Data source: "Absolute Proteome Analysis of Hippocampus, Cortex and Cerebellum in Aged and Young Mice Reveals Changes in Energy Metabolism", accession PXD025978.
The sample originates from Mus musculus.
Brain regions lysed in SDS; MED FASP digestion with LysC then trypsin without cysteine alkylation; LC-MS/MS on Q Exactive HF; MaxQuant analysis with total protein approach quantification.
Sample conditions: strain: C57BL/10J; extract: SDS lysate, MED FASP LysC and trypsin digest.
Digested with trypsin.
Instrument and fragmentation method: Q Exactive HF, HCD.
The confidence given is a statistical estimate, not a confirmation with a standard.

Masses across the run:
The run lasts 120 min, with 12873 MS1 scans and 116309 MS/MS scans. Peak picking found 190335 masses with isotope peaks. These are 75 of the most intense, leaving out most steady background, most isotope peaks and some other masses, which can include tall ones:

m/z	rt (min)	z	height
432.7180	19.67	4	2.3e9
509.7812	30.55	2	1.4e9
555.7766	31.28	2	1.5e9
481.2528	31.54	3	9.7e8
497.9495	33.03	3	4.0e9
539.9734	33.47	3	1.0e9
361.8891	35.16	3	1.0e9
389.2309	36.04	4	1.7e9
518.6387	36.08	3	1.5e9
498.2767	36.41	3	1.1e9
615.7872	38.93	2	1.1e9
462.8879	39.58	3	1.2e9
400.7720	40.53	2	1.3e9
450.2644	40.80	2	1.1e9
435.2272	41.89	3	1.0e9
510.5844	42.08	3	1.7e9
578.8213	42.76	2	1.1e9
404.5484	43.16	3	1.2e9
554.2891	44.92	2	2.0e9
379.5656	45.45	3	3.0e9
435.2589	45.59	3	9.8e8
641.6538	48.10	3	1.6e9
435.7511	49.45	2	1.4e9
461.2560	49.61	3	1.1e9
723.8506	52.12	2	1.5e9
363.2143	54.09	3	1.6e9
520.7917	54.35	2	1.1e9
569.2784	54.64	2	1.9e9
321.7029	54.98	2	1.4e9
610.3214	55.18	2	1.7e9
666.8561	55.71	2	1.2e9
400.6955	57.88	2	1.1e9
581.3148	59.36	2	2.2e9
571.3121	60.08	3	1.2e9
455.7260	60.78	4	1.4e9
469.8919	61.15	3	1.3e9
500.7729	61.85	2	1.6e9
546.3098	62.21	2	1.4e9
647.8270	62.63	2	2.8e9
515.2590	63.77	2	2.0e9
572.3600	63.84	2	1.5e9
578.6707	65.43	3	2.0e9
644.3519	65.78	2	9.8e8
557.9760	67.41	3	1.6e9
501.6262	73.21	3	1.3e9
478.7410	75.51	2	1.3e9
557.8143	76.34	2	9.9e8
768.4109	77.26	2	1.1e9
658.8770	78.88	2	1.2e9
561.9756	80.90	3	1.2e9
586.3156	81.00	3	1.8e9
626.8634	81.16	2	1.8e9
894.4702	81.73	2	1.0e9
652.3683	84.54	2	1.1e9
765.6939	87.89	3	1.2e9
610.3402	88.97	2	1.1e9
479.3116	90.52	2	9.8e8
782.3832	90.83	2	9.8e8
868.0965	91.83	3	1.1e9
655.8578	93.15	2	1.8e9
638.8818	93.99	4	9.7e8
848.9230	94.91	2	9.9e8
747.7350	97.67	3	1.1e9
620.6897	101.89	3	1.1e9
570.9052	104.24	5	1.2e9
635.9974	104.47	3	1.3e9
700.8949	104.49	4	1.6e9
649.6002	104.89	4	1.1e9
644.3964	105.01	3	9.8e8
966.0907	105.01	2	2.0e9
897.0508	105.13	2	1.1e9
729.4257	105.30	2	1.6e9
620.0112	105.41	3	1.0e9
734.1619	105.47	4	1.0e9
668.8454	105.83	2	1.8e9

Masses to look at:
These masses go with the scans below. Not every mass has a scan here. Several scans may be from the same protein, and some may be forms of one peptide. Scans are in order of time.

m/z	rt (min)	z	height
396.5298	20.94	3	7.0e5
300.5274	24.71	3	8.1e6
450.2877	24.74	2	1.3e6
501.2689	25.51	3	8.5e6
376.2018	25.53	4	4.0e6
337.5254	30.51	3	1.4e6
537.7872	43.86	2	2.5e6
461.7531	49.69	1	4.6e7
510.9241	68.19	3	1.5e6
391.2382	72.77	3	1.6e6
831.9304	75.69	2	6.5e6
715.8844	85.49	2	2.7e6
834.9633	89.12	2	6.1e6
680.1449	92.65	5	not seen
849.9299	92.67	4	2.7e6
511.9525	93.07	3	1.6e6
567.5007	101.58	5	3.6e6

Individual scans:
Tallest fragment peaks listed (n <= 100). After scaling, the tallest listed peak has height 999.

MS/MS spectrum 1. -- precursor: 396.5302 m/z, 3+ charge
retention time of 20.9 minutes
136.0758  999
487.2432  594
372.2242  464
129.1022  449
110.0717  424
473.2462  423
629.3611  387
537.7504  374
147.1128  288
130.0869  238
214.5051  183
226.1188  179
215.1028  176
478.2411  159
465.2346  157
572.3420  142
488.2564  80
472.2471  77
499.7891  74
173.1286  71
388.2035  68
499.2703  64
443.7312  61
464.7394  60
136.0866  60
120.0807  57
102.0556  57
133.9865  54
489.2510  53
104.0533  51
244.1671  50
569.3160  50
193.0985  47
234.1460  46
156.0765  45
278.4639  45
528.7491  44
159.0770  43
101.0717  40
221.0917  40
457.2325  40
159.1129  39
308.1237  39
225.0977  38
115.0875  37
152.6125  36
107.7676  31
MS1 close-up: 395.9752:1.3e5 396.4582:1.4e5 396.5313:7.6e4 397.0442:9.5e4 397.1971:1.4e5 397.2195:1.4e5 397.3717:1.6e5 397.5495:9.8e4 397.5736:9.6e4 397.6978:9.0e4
Best match: unidentified

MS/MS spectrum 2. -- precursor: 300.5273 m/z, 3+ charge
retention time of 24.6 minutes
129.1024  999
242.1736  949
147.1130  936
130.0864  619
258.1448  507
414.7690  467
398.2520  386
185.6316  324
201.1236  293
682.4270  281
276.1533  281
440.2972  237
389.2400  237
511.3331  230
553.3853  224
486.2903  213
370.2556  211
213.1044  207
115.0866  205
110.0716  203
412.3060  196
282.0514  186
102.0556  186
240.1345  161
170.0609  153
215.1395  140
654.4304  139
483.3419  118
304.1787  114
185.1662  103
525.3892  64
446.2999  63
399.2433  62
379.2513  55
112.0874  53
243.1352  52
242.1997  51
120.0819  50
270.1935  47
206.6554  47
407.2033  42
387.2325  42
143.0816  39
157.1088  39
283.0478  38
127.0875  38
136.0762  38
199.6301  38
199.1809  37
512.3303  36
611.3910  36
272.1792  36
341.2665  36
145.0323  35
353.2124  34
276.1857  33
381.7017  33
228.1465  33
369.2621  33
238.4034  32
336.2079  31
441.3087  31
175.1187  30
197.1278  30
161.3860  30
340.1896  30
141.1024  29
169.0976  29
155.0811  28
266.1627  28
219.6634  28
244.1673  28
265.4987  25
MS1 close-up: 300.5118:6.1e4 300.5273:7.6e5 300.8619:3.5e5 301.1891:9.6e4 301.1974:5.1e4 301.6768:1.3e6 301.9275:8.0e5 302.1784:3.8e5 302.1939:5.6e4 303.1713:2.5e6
Best match: AARVIIEK
Estimated probability: 0.99
Runners-up: none found
Source protein: Small ribosomal subunit protein eS17 (Rps17, P63276)
Ions assigned: 102.0556: E immonium; 112.0874: R-NH3 immonium; 115.0866: a2; 129.1024: y1-H2O; 130.0864: y1-NH3; 143.0816: b2; 147.1130: y1; 199.6301: b4²⁺; 258.1448: y2-H2O; 276.1533: y2; 369.2621: internal-RVI; 370.2556: a4; 379.2513: y6²⁺; 389.2400: y3; 398.2520: b4; 414.7690: y7²⁺; 440.2972: internal-ARVI; 483.3419: a5; 511.3331: b5

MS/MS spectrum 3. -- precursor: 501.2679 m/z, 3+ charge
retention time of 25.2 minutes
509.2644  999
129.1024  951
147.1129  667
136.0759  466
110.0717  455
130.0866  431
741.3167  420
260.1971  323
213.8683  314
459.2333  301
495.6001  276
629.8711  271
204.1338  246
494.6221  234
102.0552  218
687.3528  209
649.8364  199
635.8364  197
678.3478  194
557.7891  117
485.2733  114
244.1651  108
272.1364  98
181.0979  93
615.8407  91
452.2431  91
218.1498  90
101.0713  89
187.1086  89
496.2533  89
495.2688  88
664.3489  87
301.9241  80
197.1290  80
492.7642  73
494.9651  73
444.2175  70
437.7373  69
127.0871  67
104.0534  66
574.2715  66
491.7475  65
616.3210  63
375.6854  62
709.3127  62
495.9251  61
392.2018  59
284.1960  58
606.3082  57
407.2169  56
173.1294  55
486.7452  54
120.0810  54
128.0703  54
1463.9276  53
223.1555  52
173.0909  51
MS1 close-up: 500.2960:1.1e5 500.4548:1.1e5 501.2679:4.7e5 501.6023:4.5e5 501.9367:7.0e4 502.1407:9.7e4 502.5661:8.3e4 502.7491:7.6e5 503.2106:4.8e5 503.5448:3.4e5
Best match: RDARQIYNPPSGK
Estimated probability: 0.99
Runners-up: none found
Source protein: Apoptosis inhibitor 5 (Api5, O35841)
Ions assigned: 101.0713: Q immonium; 129.1024: y1-H2O; 130.0866: y1-NH3; 136.0759: Y immonium; 147.1129: y1; 187.1086: y2-NH3; 204.1338: y2; 272.1364: b2; 452.2431: b7²⁺; 485.2733: y5; 495.2688: precursor-H2O³⁺; 495.6001: precursor-NH3³⁺; 509.2644: b8²⁺; 557.7891: b9²⁺; 606.3082: b10²⁺; 615.8407: y11²⁺; 649.8364: b11²⁺; 664.3489: y12-H2O²⁺; 678.3478: b12²⁺

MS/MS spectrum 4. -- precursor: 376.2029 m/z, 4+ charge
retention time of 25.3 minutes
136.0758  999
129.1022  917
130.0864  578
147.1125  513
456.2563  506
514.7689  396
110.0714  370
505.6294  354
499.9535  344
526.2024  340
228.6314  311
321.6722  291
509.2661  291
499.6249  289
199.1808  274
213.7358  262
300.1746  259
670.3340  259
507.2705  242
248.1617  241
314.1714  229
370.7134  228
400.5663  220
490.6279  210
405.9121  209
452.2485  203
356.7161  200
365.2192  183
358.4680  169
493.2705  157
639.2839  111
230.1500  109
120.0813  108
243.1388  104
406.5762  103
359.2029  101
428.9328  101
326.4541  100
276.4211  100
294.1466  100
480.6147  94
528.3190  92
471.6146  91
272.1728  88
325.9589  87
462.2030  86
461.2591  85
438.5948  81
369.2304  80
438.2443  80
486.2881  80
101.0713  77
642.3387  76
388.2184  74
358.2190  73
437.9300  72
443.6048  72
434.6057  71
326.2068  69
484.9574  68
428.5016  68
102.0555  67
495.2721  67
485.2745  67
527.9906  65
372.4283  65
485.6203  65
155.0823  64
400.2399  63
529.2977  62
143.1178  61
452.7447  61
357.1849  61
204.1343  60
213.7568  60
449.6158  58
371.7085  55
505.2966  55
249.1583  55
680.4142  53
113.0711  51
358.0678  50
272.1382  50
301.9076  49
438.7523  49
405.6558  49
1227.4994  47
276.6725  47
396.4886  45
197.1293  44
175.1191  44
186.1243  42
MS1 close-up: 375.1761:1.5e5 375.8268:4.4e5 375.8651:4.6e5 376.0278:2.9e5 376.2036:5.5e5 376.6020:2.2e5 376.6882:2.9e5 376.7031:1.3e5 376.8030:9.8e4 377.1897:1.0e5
Same neutral mass as scan 3, in a different charge state and at about the same time. Shared peaks include scan 3's b2, b7²⁺, b8²⁺, y1, y2 and y5.
Best match: RDARQIYNPPSGK
Estimated probability: 0.99
Runners-up: none found
Source protein: Apoptosis inhibitor 5 (Api5, O35841)
Ions assigned: 101.0713: Q immonium; 129.1022: y1-H2O; 130.0864: y1-NH3; 136.0758: Y immonium; 147.1125: y1; 186.1243: y2-H2O; 204.1343: y2; 243.1388: y5²⁺; 272.1382: b2; 314.1714: b5²⁺; 370.7134: b6²⁺; 388.2184: y4; 452.2485: b7²⁺; 485.2745: y5; 509.2661: b8²⁺

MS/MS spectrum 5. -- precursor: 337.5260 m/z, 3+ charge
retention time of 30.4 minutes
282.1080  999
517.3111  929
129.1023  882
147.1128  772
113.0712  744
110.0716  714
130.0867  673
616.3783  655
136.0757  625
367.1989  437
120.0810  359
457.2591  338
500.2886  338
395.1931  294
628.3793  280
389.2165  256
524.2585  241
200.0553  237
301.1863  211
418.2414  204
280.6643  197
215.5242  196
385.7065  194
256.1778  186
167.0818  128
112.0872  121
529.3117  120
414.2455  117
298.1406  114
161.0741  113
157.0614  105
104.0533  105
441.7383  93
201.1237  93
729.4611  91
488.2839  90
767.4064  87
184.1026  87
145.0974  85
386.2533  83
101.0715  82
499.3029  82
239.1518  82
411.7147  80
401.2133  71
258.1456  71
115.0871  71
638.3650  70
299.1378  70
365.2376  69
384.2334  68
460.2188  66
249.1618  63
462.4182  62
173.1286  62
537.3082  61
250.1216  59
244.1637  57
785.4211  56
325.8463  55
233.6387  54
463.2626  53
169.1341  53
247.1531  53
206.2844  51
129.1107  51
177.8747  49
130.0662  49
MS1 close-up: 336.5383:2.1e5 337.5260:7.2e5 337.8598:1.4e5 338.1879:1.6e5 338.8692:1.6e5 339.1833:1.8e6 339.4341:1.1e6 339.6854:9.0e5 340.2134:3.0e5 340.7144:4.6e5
Best match: KERTVYSK
Estimated probability: 0.70
Runners-up: anything else, probability 0.30
Source protein: Oocyte-specific homeobox protein 3 (Obox3, Q3UT54) (or a close relative), if the peptide is right
Ions assigned: 112.0872: R-NH3 immonium; 129.1023: y1-H2O; 130.0867: y1-NH3; 136.0757: Y immonium; 147.1128: y1; 258.1456: b2; 386.2533: a3; 389.2165: b6²⁺; 414.2455: b3; 441.7383: y7²⁺

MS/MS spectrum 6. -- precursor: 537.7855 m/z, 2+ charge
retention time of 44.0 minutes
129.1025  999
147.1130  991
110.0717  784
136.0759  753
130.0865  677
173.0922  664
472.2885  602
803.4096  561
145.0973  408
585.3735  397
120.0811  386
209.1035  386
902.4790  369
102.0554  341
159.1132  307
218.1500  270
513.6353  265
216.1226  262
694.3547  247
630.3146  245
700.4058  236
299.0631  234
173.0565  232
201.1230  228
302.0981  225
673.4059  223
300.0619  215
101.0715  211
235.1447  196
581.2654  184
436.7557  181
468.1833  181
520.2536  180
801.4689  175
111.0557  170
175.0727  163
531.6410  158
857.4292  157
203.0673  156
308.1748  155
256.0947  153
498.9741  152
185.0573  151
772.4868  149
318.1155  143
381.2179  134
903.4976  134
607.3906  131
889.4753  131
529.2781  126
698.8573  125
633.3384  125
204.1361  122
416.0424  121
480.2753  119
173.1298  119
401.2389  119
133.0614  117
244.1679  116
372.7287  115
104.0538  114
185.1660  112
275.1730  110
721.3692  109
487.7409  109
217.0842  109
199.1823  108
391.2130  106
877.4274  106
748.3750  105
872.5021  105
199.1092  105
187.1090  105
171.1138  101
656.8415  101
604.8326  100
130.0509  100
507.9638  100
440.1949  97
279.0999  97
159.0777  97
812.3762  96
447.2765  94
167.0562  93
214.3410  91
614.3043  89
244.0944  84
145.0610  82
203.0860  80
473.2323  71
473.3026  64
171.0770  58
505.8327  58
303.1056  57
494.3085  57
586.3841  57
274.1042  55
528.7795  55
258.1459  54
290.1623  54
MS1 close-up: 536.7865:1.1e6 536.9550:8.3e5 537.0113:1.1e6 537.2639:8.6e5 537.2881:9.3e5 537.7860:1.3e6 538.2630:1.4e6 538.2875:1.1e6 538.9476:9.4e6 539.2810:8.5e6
Best match: DSAGHILYAK
Estimated probability: 0.99
Runners-up: none found
Source protein: Transmembrane emp24 domain-containing protein 10 (Tmed10, Q9D1D4)
Ions assigned: 110.0717: H immonium; 129.1025: y1-H2O; 130.0865: y1-NH3; 136.0759: Y immonium; 147.1130: y1; 175.0727: a2; 185.0573: b2-H2O; 201.1230: y2-NH3; 203.0673: b2; 218.1500: y2; 256.0947: b3-H2O; 274.1042: b3; 308.1748: internal-GHI; 372.7287: y6²⁺; 381.2179: y3; 401.2389: y7²⁺; 436.7557: y8²⁺; 440.1949: a5; 468.1833: b5; 480.2753: y9²⁺; 494.3085: y4; 528.7795: precursor-H2O²⁺; 529.2781: precursor-NH3²⁺; 581.2654: b6; 607.3906: y5; 694.3547: b7; 801.4689: y7; 857.4292: b8; 872.5021: y8

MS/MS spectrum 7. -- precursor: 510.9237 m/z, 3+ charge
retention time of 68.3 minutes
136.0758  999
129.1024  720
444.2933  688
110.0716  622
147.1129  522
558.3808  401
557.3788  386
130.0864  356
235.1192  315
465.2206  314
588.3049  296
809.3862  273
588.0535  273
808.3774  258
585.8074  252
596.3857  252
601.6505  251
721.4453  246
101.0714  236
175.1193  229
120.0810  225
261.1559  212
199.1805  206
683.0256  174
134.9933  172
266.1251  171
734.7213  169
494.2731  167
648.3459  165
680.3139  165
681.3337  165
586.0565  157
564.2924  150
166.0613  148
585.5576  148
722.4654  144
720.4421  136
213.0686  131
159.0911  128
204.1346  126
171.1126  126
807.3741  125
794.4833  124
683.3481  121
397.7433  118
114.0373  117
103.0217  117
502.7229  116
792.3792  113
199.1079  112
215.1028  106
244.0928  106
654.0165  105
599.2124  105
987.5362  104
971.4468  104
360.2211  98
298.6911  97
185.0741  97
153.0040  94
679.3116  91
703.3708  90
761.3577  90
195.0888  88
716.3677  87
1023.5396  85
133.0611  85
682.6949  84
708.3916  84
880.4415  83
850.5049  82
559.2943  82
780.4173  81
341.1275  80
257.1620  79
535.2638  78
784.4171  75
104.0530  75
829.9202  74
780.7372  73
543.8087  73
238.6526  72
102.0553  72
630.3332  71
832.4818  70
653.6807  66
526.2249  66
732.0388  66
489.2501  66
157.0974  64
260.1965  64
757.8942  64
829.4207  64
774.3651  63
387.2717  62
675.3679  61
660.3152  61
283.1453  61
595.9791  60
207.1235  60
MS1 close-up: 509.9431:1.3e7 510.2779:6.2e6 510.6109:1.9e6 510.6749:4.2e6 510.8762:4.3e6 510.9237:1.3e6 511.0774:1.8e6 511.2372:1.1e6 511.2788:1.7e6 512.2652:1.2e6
Best match: QMFHIITGPNMGGK
Estimated probability: 0.35
Runners-up: anything else, probability 0.65
Source protein: DNA mismatch repair protein Msh2 (Msh2, P43247), if the peptide is right
Ions assigned: 101.0714: a1; 104.0530: M immonium; 110.0716: H immonium; 120.0810: F immonium; 129.1024: y1-H2O; 130.0864: y1-NH3; 147.1129: y1; 204.1346: y2; 261.1559: y3; 494.2731: y10²⁺; 526.2249: b4-H2O; 660.3152: y7; 761.3577: y8; 987.5362: y10

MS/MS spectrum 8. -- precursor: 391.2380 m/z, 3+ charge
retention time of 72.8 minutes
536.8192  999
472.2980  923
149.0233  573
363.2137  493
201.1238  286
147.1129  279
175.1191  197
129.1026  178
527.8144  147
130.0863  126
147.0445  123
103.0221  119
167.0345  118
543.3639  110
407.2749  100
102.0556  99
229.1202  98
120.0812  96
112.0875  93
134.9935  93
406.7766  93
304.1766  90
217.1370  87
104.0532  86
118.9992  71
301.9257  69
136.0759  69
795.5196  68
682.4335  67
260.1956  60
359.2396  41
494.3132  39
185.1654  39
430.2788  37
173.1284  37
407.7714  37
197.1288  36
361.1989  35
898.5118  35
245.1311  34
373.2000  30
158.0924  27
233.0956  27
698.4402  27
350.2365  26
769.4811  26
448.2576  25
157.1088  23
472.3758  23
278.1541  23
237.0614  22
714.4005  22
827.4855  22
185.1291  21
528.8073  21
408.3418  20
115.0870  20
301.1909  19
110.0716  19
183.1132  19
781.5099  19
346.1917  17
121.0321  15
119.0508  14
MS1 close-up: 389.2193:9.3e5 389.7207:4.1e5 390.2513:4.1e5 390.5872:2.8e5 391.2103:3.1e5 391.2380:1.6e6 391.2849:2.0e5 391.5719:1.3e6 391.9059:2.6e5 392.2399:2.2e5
Best match: VEMLRLALAR
Estimated probability: 0.99
Runners-up: none found
Source protein: Nuclear pore complex protein Nup85 (Nup85, Q8R480)
Ions assigned: 102.0556: E immonium; 104.0532: M immonium; 112.0875: R-NH3 immonium; 157.1088: y1-H2O; 158.0924: y1-NH3; 175.1191: y1; 185.1291: internal-LA; 201.1238: a2; 217.1370: internal-ML-CO; 229.1202: b2; 245.1311: internal-ML; 350.2365: y6²⁺; 359.2396: y3; 406.7766: y7²⁺; 430.2788: y4; 472.2980: y8²⁺; 527.8144: y9-H2O²⁺; 536.8192: y9²⁺; 543.3639: y5; 682.4335: y6-NH3; 795.5196: y7-NH3

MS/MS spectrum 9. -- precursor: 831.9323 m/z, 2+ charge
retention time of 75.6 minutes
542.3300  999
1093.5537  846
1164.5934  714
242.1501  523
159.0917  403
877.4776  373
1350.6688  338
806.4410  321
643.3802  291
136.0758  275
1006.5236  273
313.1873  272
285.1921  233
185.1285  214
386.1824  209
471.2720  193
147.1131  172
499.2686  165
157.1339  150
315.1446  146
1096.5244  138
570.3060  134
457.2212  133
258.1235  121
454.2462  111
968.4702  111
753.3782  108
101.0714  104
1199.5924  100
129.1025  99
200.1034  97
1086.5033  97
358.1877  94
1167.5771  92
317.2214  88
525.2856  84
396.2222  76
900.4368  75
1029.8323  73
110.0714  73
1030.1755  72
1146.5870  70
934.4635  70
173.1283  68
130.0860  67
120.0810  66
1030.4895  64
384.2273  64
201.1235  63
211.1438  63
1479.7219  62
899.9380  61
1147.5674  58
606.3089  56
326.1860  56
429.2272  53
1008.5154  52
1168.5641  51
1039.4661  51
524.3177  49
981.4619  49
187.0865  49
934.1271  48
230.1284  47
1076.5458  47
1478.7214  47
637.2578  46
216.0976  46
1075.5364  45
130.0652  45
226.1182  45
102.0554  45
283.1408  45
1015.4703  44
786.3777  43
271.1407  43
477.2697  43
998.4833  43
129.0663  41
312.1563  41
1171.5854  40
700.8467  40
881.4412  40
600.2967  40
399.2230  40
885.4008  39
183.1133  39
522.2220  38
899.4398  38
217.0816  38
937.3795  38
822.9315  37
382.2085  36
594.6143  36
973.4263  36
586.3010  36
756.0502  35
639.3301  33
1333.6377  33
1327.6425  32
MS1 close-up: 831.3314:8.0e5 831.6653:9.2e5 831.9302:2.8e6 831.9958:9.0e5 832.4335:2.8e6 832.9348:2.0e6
Best match: LAGAWASEAYTPQGLK
Estimated probability: 0.99
Runners-up: none found
Source protein: Cytochrome c oxidase subunit 7A2-like, mitochondrial (Cox7a2l, Q61387)
Ions assigned: 101.0714: Q immonium; 102.0554: E immonium; 129.0663: internal-AG; 129.1025: y1-H2O; 130.0860: y1-NH3; 136.0758: Y immonium; 147.1131: y1; 157.1339: a2; 159.0917: W immonium; 185.1285: b2; 200.1034: internal-AGA; 217.0816: internal-SE; 226.1182: internal-PQ; 230.1284: internal-AW-CO; 242.1501: b3; 258.1235: internal-AW; 283.1408: internal-PQG; 285.1921: a4; 313.1873: b4; 315.1446: internal-GAW; 317.2214: y3; 386.1824: internal-AGAW; 396.2222: internal-PQGL; 471.2720: a5; 499.2686: b5; 542.3300: y5; 570.3060: b6; 639.3301: b7-H2O; 643.3802: y6; 786.3777: b8; 806.4410: y7; 877.4776: y8; 1006.5236: y9; 1075.5364: y10-H2O; 1076.5458: y10-H2O M+1; 1093.5537: y10; 1146.5870: y11-H2O; 1147.5674: y11-NH3; 1164.5934: y11; 1333.6377: y12-NH3; 1350.6688: y12; 1478.7214: y14; 1479.7219: y14 M+1

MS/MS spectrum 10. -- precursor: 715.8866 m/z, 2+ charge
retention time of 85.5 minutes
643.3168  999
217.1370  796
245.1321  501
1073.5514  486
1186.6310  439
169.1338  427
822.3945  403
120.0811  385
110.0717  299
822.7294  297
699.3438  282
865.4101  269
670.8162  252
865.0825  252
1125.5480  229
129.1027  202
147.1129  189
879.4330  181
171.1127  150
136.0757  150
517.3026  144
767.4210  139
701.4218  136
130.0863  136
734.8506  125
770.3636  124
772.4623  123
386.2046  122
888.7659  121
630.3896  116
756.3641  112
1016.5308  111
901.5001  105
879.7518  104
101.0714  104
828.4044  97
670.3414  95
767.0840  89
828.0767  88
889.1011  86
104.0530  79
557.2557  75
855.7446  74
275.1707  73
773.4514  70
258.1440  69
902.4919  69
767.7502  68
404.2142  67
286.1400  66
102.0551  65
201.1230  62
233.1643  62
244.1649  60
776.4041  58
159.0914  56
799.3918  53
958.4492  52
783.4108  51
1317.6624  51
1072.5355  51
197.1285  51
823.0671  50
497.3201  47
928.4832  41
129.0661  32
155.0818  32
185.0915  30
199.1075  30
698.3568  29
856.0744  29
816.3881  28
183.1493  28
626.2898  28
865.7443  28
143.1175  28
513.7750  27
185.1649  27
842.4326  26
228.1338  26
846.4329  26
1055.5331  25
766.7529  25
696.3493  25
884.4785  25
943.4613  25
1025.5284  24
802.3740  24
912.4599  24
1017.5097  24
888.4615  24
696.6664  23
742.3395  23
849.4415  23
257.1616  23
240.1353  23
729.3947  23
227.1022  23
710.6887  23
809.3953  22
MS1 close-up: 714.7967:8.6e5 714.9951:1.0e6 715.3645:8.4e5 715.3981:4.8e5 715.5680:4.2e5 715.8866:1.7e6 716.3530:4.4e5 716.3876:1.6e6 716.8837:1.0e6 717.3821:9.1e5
Best match: IMLGDEAALLEQK
Estimated probability: 0.99
Runners-up: none found
Source protein: Nuclear pore complex protein Nup85 (Nup85, Q8R480)
Ions assigned: 101.0714: Q immonium; 102.0551: E immonium; 104.0530: M immonium; 129.1027: y1-H2O; 130.0863: y1-NH3; 147.1129: y1; 217.1370: a2; 245.1321: b2; 257.1616: y2-H2O; 258.1440: y2-NH3; 275.1707: y2; 286.1400: internal-LGD; 386.2046: y3-H2O; 404.2142: y3; 517.3026: y4; 630.3896: y5; 701.4218: y6; 772.4623: y7; 884.4785: y8-NH3; 901.5001: y8; 1016.5308: y9; 1055.5331: y10-H2O; 1073.5514: y10; 1186.6310: y11; 1317.6624: y12

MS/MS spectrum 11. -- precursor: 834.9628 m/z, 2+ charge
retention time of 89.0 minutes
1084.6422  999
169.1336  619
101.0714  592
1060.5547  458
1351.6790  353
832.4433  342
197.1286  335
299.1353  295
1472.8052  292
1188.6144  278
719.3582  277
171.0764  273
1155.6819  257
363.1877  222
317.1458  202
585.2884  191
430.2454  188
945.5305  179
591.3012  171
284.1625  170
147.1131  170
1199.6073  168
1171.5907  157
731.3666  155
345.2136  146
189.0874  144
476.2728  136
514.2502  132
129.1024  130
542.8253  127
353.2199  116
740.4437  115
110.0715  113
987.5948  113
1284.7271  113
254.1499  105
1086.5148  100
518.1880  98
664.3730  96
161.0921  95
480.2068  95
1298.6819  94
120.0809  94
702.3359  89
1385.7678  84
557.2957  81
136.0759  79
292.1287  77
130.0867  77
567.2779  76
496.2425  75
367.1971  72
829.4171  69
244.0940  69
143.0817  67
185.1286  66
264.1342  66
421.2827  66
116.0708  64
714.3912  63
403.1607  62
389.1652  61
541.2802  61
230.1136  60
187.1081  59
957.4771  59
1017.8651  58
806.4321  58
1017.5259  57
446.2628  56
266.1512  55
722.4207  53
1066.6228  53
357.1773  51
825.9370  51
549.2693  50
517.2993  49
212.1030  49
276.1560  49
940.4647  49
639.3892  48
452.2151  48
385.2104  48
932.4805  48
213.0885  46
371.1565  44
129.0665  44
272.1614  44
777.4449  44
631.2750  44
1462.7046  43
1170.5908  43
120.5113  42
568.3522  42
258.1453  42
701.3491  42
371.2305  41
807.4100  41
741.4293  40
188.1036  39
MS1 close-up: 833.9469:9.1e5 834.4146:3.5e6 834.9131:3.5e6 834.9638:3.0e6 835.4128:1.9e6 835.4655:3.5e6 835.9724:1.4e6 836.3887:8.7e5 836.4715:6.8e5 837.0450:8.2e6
Best match: PVSTEAPPIIFATPTK
Estimated probability: 0.99
Runners-up: none found
Source protein: Cytochrome c oxidase subunit 7A2-like, mitochondrial (Cox7a2l, Q61387)
Ions assigned: 120.0809: F immonium; 129.1024: y1-H2O; 130.0867: y1-NH3; 147.1131: y1; 169.1336: a2; 197.1286: b2; 266.1512: b3-H2O; 284.1625: b3; 345.2136: y3; 367.1971: b4-H2O; 385.2104: b4; 389.1652: internal-STEA; 421.2827: internal-PPII; 446.2628: y4; 496.2425: b5-H2O; 514.2502: b5; 517.2993: y5; 542.8253: y10²⁺; 557.2957: a6; 567.2779: b6-H2O; 568.3522: internal-PPIIF; 585.2884: b6; 639.3892: internal-PPIIFA; 664.3730: y6; 777.4449: y7; 987.5948: y9; 1066.6228: y10-H2O; 1084.6422: y10; 1155.6819: y11; 1284.7271: y12; 1385.7678: y13; 1472.8052: y14

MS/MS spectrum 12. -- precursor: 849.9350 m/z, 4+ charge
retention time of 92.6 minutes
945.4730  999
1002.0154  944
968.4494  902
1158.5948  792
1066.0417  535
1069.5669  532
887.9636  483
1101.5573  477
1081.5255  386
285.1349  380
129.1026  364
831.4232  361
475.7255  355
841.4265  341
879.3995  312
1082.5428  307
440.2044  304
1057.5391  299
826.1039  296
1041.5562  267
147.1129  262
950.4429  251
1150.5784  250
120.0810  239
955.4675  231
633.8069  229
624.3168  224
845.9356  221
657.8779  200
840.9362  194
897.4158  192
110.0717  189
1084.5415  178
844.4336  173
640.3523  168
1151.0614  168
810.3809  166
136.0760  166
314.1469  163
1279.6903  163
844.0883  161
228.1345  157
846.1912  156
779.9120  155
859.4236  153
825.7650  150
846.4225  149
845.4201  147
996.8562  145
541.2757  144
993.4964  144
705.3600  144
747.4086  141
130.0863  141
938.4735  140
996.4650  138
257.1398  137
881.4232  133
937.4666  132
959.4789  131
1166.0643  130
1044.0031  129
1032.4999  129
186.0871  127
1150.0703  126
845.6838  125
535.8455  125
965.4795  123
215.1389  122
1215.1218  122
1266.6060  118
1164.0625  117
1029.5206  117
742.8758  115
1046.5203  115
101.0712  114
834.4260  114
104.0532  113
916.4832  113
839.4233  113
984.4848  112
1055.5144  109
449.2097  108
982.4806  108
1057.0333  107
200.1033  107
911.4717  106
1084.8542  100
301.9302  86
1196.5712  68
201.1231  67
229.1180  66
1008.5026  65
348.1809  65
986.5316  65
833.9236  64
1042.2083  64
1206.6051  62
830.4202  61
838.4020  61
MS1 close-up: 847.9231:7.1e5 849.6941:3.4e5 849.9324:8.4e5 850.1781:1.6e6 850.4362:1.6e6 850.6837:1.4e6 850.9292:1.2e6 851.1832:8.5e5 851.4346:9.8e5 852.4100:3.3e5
Best match: HFPELADSAINAQLDLCEDEDVSIRRQAIK
Estimated probability: 0.90
Runners-up: none found
Source protein: Apoptosis inhibitor 5 (Api5, O35841)
Ions assigned: 101.0712: Q immonium; 110.0717: H immonium; 120.0810: F immonium; 129.1026: y1-H2O; 130.0863: y1-NH3; 147.1129: y1; 186.0871: internal-NA; 200.1033: internal-AQ; 201.1231: internal-SI; 228.1345: internal-IN; 229.1180: internal-LD; 257.1398: a2; 285.1349: b2; 314.1469: internal-NAQ; 348.1809: b6²⁺; 440.2044: b8-H2O²⁺; 449.2097: b8²⁺; 475.7255: b9-H2O²⁺; 535.8455: y9²⁺; 541.2757: b10²⁺; 624.3168: b5; 633.8069: b12²⁺; 657.8779: y11²⁺; 779.9120: y13²⁺; 810.3809: b7; 831.4232: y14²⁺; 845.4201: precursor-H2O⁴⁺; 845.6838: precursor-NH3⁴⁺; 845.9356: precursor-NH3⁴⁺ M+1; 846.1912: precursor-NH3⁴⁺ M+2; 859.4236: b16-H2O²⁺; 879.3995: b8-H2O; 887.9636: y15²⁺; 897.4158: b8; 945.4730: y16²⁺; 950.4429: b9-H2O; 968.4494: b9; 993.4964: y17-NH3²⁺; 1002.0154: y17²⁺; 1046.5203: b28³⁺; 1057.0333: y18-H2O²⁺; 1057.5391: y18-NH3²⁺; 1066.0417: y18²⁺; 1081.5255: b10; 1101.5573: y19²⁺; 1150.0703: y20-NH3²⁺; 1150.5784: y20-NH3²⁺ M+1; 1158.5948: y20²⁺; 1206.6051: y21-NH3²⁺; 1215.1218: y21²⁺; 1266.6060: b12

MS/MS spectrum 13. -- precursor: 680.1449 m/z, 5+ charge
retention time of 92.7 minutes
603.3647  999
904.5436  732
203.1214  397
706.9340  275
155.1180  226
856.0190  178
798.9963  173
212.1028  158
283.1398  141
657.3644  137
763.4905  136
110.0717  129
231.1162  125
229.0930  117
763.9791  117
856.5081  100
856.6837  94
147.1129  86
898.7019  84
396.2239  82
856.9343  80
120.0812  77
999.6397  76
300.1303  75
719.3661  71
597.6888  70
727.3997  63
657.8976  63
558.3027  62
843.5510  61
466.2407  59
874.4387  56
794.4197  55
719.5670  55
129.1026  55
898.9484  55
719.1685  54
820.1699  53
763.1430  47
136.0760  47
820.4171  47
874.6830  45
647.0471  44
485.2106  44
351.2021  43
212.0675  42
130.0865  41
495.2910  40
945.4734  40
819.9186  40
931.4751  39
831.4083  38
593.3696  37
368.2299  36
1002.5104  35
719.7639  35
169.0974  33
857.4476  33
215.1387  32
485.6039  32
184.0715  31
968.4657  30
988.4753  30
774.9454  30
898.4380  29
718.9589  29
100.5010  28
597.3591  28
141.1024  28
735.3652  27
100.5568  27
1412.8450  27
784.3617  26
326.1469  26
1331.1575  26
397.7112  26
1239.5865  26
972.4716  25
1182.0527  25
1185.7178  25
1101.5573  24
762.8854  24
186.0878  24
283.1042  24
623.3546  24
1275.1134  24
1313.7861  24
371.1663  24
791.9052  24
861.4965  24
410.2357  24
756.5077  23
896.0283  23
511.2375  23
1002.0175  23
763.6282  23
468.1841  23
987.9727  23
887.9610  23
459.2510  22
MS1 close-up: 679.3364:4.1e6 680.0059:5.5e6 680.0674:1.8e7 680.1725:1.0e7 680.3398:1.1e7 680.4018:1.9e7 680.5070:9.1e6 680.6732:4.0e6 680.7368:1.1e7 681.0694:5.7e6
The same neutral mass as scan 12, at another charge and at about the same time. The peaks in common include scan 12's b9, y1, y14²⁺, y15²⁺, y16²⁺, y17²⁺ and y19²⁺.
Best match: HFPELADSAINAQLDLCEDEDVSIRRQAIK
Estimated probability: 0.90
Runners-up: none found
Source protein: Apoptosis inhibitor 5 (Api5, O35841)
Ions assigned: 110.0717: H immonium; 120.0812: F immonium; 129.1026: y1-H2O; 130.0865: y1-NH3; 147.1129: y1; 511.2375: b4; 831.4083: y14²⁺; 887.9610: y15²⁺; 945.4734: y16²⁺; 968.4657: b9; 1002.0175: y17²⁺; 1002.5104: y17²⁺ M+1; 1101.5573: y19²⁺; 1185.7178: y10

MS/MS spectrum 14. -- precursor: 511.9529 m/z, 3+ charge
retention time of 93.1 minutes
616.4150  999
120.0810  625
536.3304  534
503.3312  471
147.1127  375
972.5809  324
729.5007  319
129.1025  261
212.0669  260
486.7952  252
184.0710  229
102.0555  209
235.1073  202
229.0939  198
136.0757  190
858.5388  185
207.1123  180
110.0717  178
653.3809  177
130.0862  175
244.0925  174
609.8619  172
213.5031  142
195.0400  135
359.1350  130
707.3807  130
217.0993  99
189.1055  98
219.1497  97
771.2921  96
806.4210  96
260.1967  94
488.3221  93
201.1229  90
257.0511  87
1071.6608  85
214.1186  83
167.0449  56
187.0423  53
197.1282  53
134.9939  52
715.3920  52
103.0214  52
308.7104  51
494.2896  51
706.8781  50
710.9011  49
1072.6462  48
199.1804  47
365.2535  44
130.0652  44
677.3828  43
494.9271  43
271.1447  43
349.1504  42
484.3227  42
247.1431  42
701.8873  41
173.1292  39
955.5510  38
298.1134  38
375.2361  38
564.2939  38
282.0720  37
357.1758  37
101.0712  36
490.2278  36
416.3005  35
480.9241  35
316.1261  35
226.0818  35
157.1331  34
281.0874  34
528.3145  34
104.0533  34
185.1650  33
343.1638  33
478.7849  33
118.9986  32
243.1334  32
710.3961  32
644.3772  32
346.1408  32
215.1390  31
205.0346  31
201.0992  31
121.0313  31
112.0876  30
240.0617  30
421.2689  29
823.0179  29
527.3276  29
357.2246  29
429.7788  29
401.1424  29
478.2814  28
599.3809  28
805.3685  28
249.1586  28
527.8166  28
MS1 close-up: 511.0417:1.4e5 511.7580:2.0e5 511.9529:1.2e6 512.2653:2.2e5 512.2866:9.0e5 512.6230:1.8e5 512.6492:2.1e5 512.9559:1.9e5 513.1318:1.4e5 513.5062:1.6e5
Best match: NNSFVNEIISRIK
Estimated probability: 0.99
Runners-up: none found
Source protein: DNA mismatch repair protein Msh2 (Msh2, P43247)
Ions assigned: 102.0555: E immonium; 112.0876: R-NH3 immonium; 120.0810: F immonium; 129.1025: y1-H2O; 130.0862: y1-NH3; 147.1127: y1; 173.1292: internal-IS-CO; 201.0992: a2; 201.1229: internal-IS; 207.1123: internal-SF-CO; 212.0669: b2-NH3; 214.1186: internal-VN; 215.1390: internal-EI-CO; 217.0993: internal-SF-H2O; 219.1497: internal-FV-CO; 226.0818: internal-NE-H2O; 229.0939: b2; 235.1073: internal-SF; 243.1334: internal-EI; 244.0925: internal-NE; 247.1431: internal-FV; 260.1967: y2; 298.1134: b3-H2O; 308.7104: y5²⁺; 316.1261: b3; 343.1638: internal-VNE; 349.1504: internal-NSF; 357.1758: internal-NEI; 357.2246: internal-ISR; 365.2535: y6²⁺; 416.3005: y3; 429.7788: y7²⁺; 478.2814: y8-NH3²⁺; 478.7849: y8-NH3²⁺ M+1; 486.7952: y8²⁺; 490.2278: internal-FVNE; 503.3312: y4; 527.3276: y9-H2O²⁺; 527.8166: y9-NH3²⁺; 528.3145: y9-NH3²⁺ M+1; 536.3304: y9²⁺; 599.3809: y5-NH3; 609.8619: y10²⁺; 616.4150: y5; 644.3772: y11-H2O²⁺; 653.3809: y11²⁺; 701.8873: y12-NH3²⁺; 710.3961: y12²⁺; 710.9011: y12²⁺ M+1; 729.5007: y6; 858.5388: y7; 955.5510: y8-NH3; 972.5809: y8; 1071.6608: y9

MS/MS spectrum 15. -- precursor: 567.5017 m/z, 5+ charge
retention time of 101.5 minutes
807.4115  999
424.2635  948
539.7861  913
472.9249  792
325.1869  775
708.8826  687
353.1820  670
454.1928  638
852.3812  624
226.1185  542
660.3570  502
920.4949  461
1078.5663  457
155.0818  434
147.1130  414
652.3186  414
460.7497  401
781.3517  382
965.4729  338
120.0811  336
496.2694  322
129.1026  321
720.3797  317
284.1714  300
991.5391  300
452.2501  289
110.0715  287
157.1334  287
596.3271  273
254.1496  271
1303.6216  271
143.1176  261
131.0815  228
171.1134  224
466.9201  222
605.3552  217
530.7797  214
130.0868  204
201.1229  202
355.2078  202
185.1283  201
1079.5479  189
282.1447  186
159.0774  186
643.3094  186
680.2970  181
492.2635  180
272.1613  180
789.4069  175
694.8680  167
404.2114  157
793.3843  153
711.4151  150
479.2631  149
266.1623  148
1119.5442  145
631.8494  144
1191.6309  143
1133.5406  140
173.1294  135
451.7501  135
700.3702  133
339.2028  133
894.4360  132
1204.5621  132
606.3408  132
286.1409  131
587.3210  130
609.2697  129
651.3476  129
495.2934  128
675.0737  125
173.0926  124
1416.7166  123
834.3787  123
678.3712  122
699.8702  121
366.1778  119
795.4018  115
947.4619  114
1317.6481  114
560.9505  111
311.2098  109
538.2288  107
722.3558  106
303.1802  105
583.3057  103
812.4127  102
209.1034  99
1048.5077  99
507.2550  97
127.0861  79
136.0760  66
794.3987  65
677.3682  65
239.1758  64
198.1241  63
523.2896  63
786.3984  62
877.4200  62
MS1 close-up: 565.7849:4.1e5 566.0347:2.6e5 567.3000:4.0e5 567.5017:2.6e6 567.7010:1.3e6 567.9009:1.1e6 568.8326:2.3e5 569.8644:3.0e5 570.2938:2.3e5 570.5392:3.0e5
Best match: no confident match

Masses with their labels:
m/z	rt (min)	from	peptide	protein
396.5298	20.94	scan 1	unlabelled	-
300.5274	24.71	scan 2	AARVIIEK	Rps17
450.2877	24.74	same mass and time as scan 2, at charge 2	AARVIIEK	Rps17
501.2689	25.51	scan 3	RDARQIYNPPSGK	Api5
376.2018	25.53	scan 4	RDARQIYNPPSGK	Api5
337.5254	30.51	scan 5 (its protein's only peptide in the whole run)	KERTVYSK (uncertain)	Obox3 (or a close relative), if the peptide is right (rests on one peptide)
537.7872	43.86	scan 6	DSAGHILYAK	Tmed10
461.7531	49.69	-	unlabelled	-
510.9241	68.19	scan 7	QMFHIITGPNMGGK (only a guess)	Msh2, if the peptide is right
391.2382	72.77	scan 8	VEMLRLALAR	Nup85
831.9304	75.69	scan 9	LAGAWASEAYTPQGLK	Cox7a2l
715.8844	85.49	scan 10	IMLGDEAALLEQK	Nup85
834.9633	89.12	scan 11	PVSTEAPPIIFATPTK	Cox7a2l
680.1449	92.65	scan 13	HFPELADSAINAQLDLCEDEDVSIRRQAIK	Api5
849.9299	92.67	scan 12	HFPELADSAINAQLDLCEDEDVSIRRQAIK	Api5
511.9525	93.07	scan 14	NNSFVNEIISRIK	Msh2
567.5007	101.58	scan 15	unlabelled	-

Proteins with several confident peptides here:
- Scans 3, 4, 12 and 13: 2 peptides of Apoptosis inhibitor 5 (Api5, O35841). These scans cover residues 55-84 and 475-487 of its 504 residues.
- Scans 8 and 10: 2 peptides of Nuclear pore complex protein Nup85 (Nup85, Q8R480). These scans cover residues 286-298 and 632-641 of its 656 residues.
- Scans 9 and 11: 2 peptides of Cytochrome c oxidase subunit 7A2-like, mitochondrial (Cox7a2l, Q61387). These scans cover residues 12-43 of its 111 residues.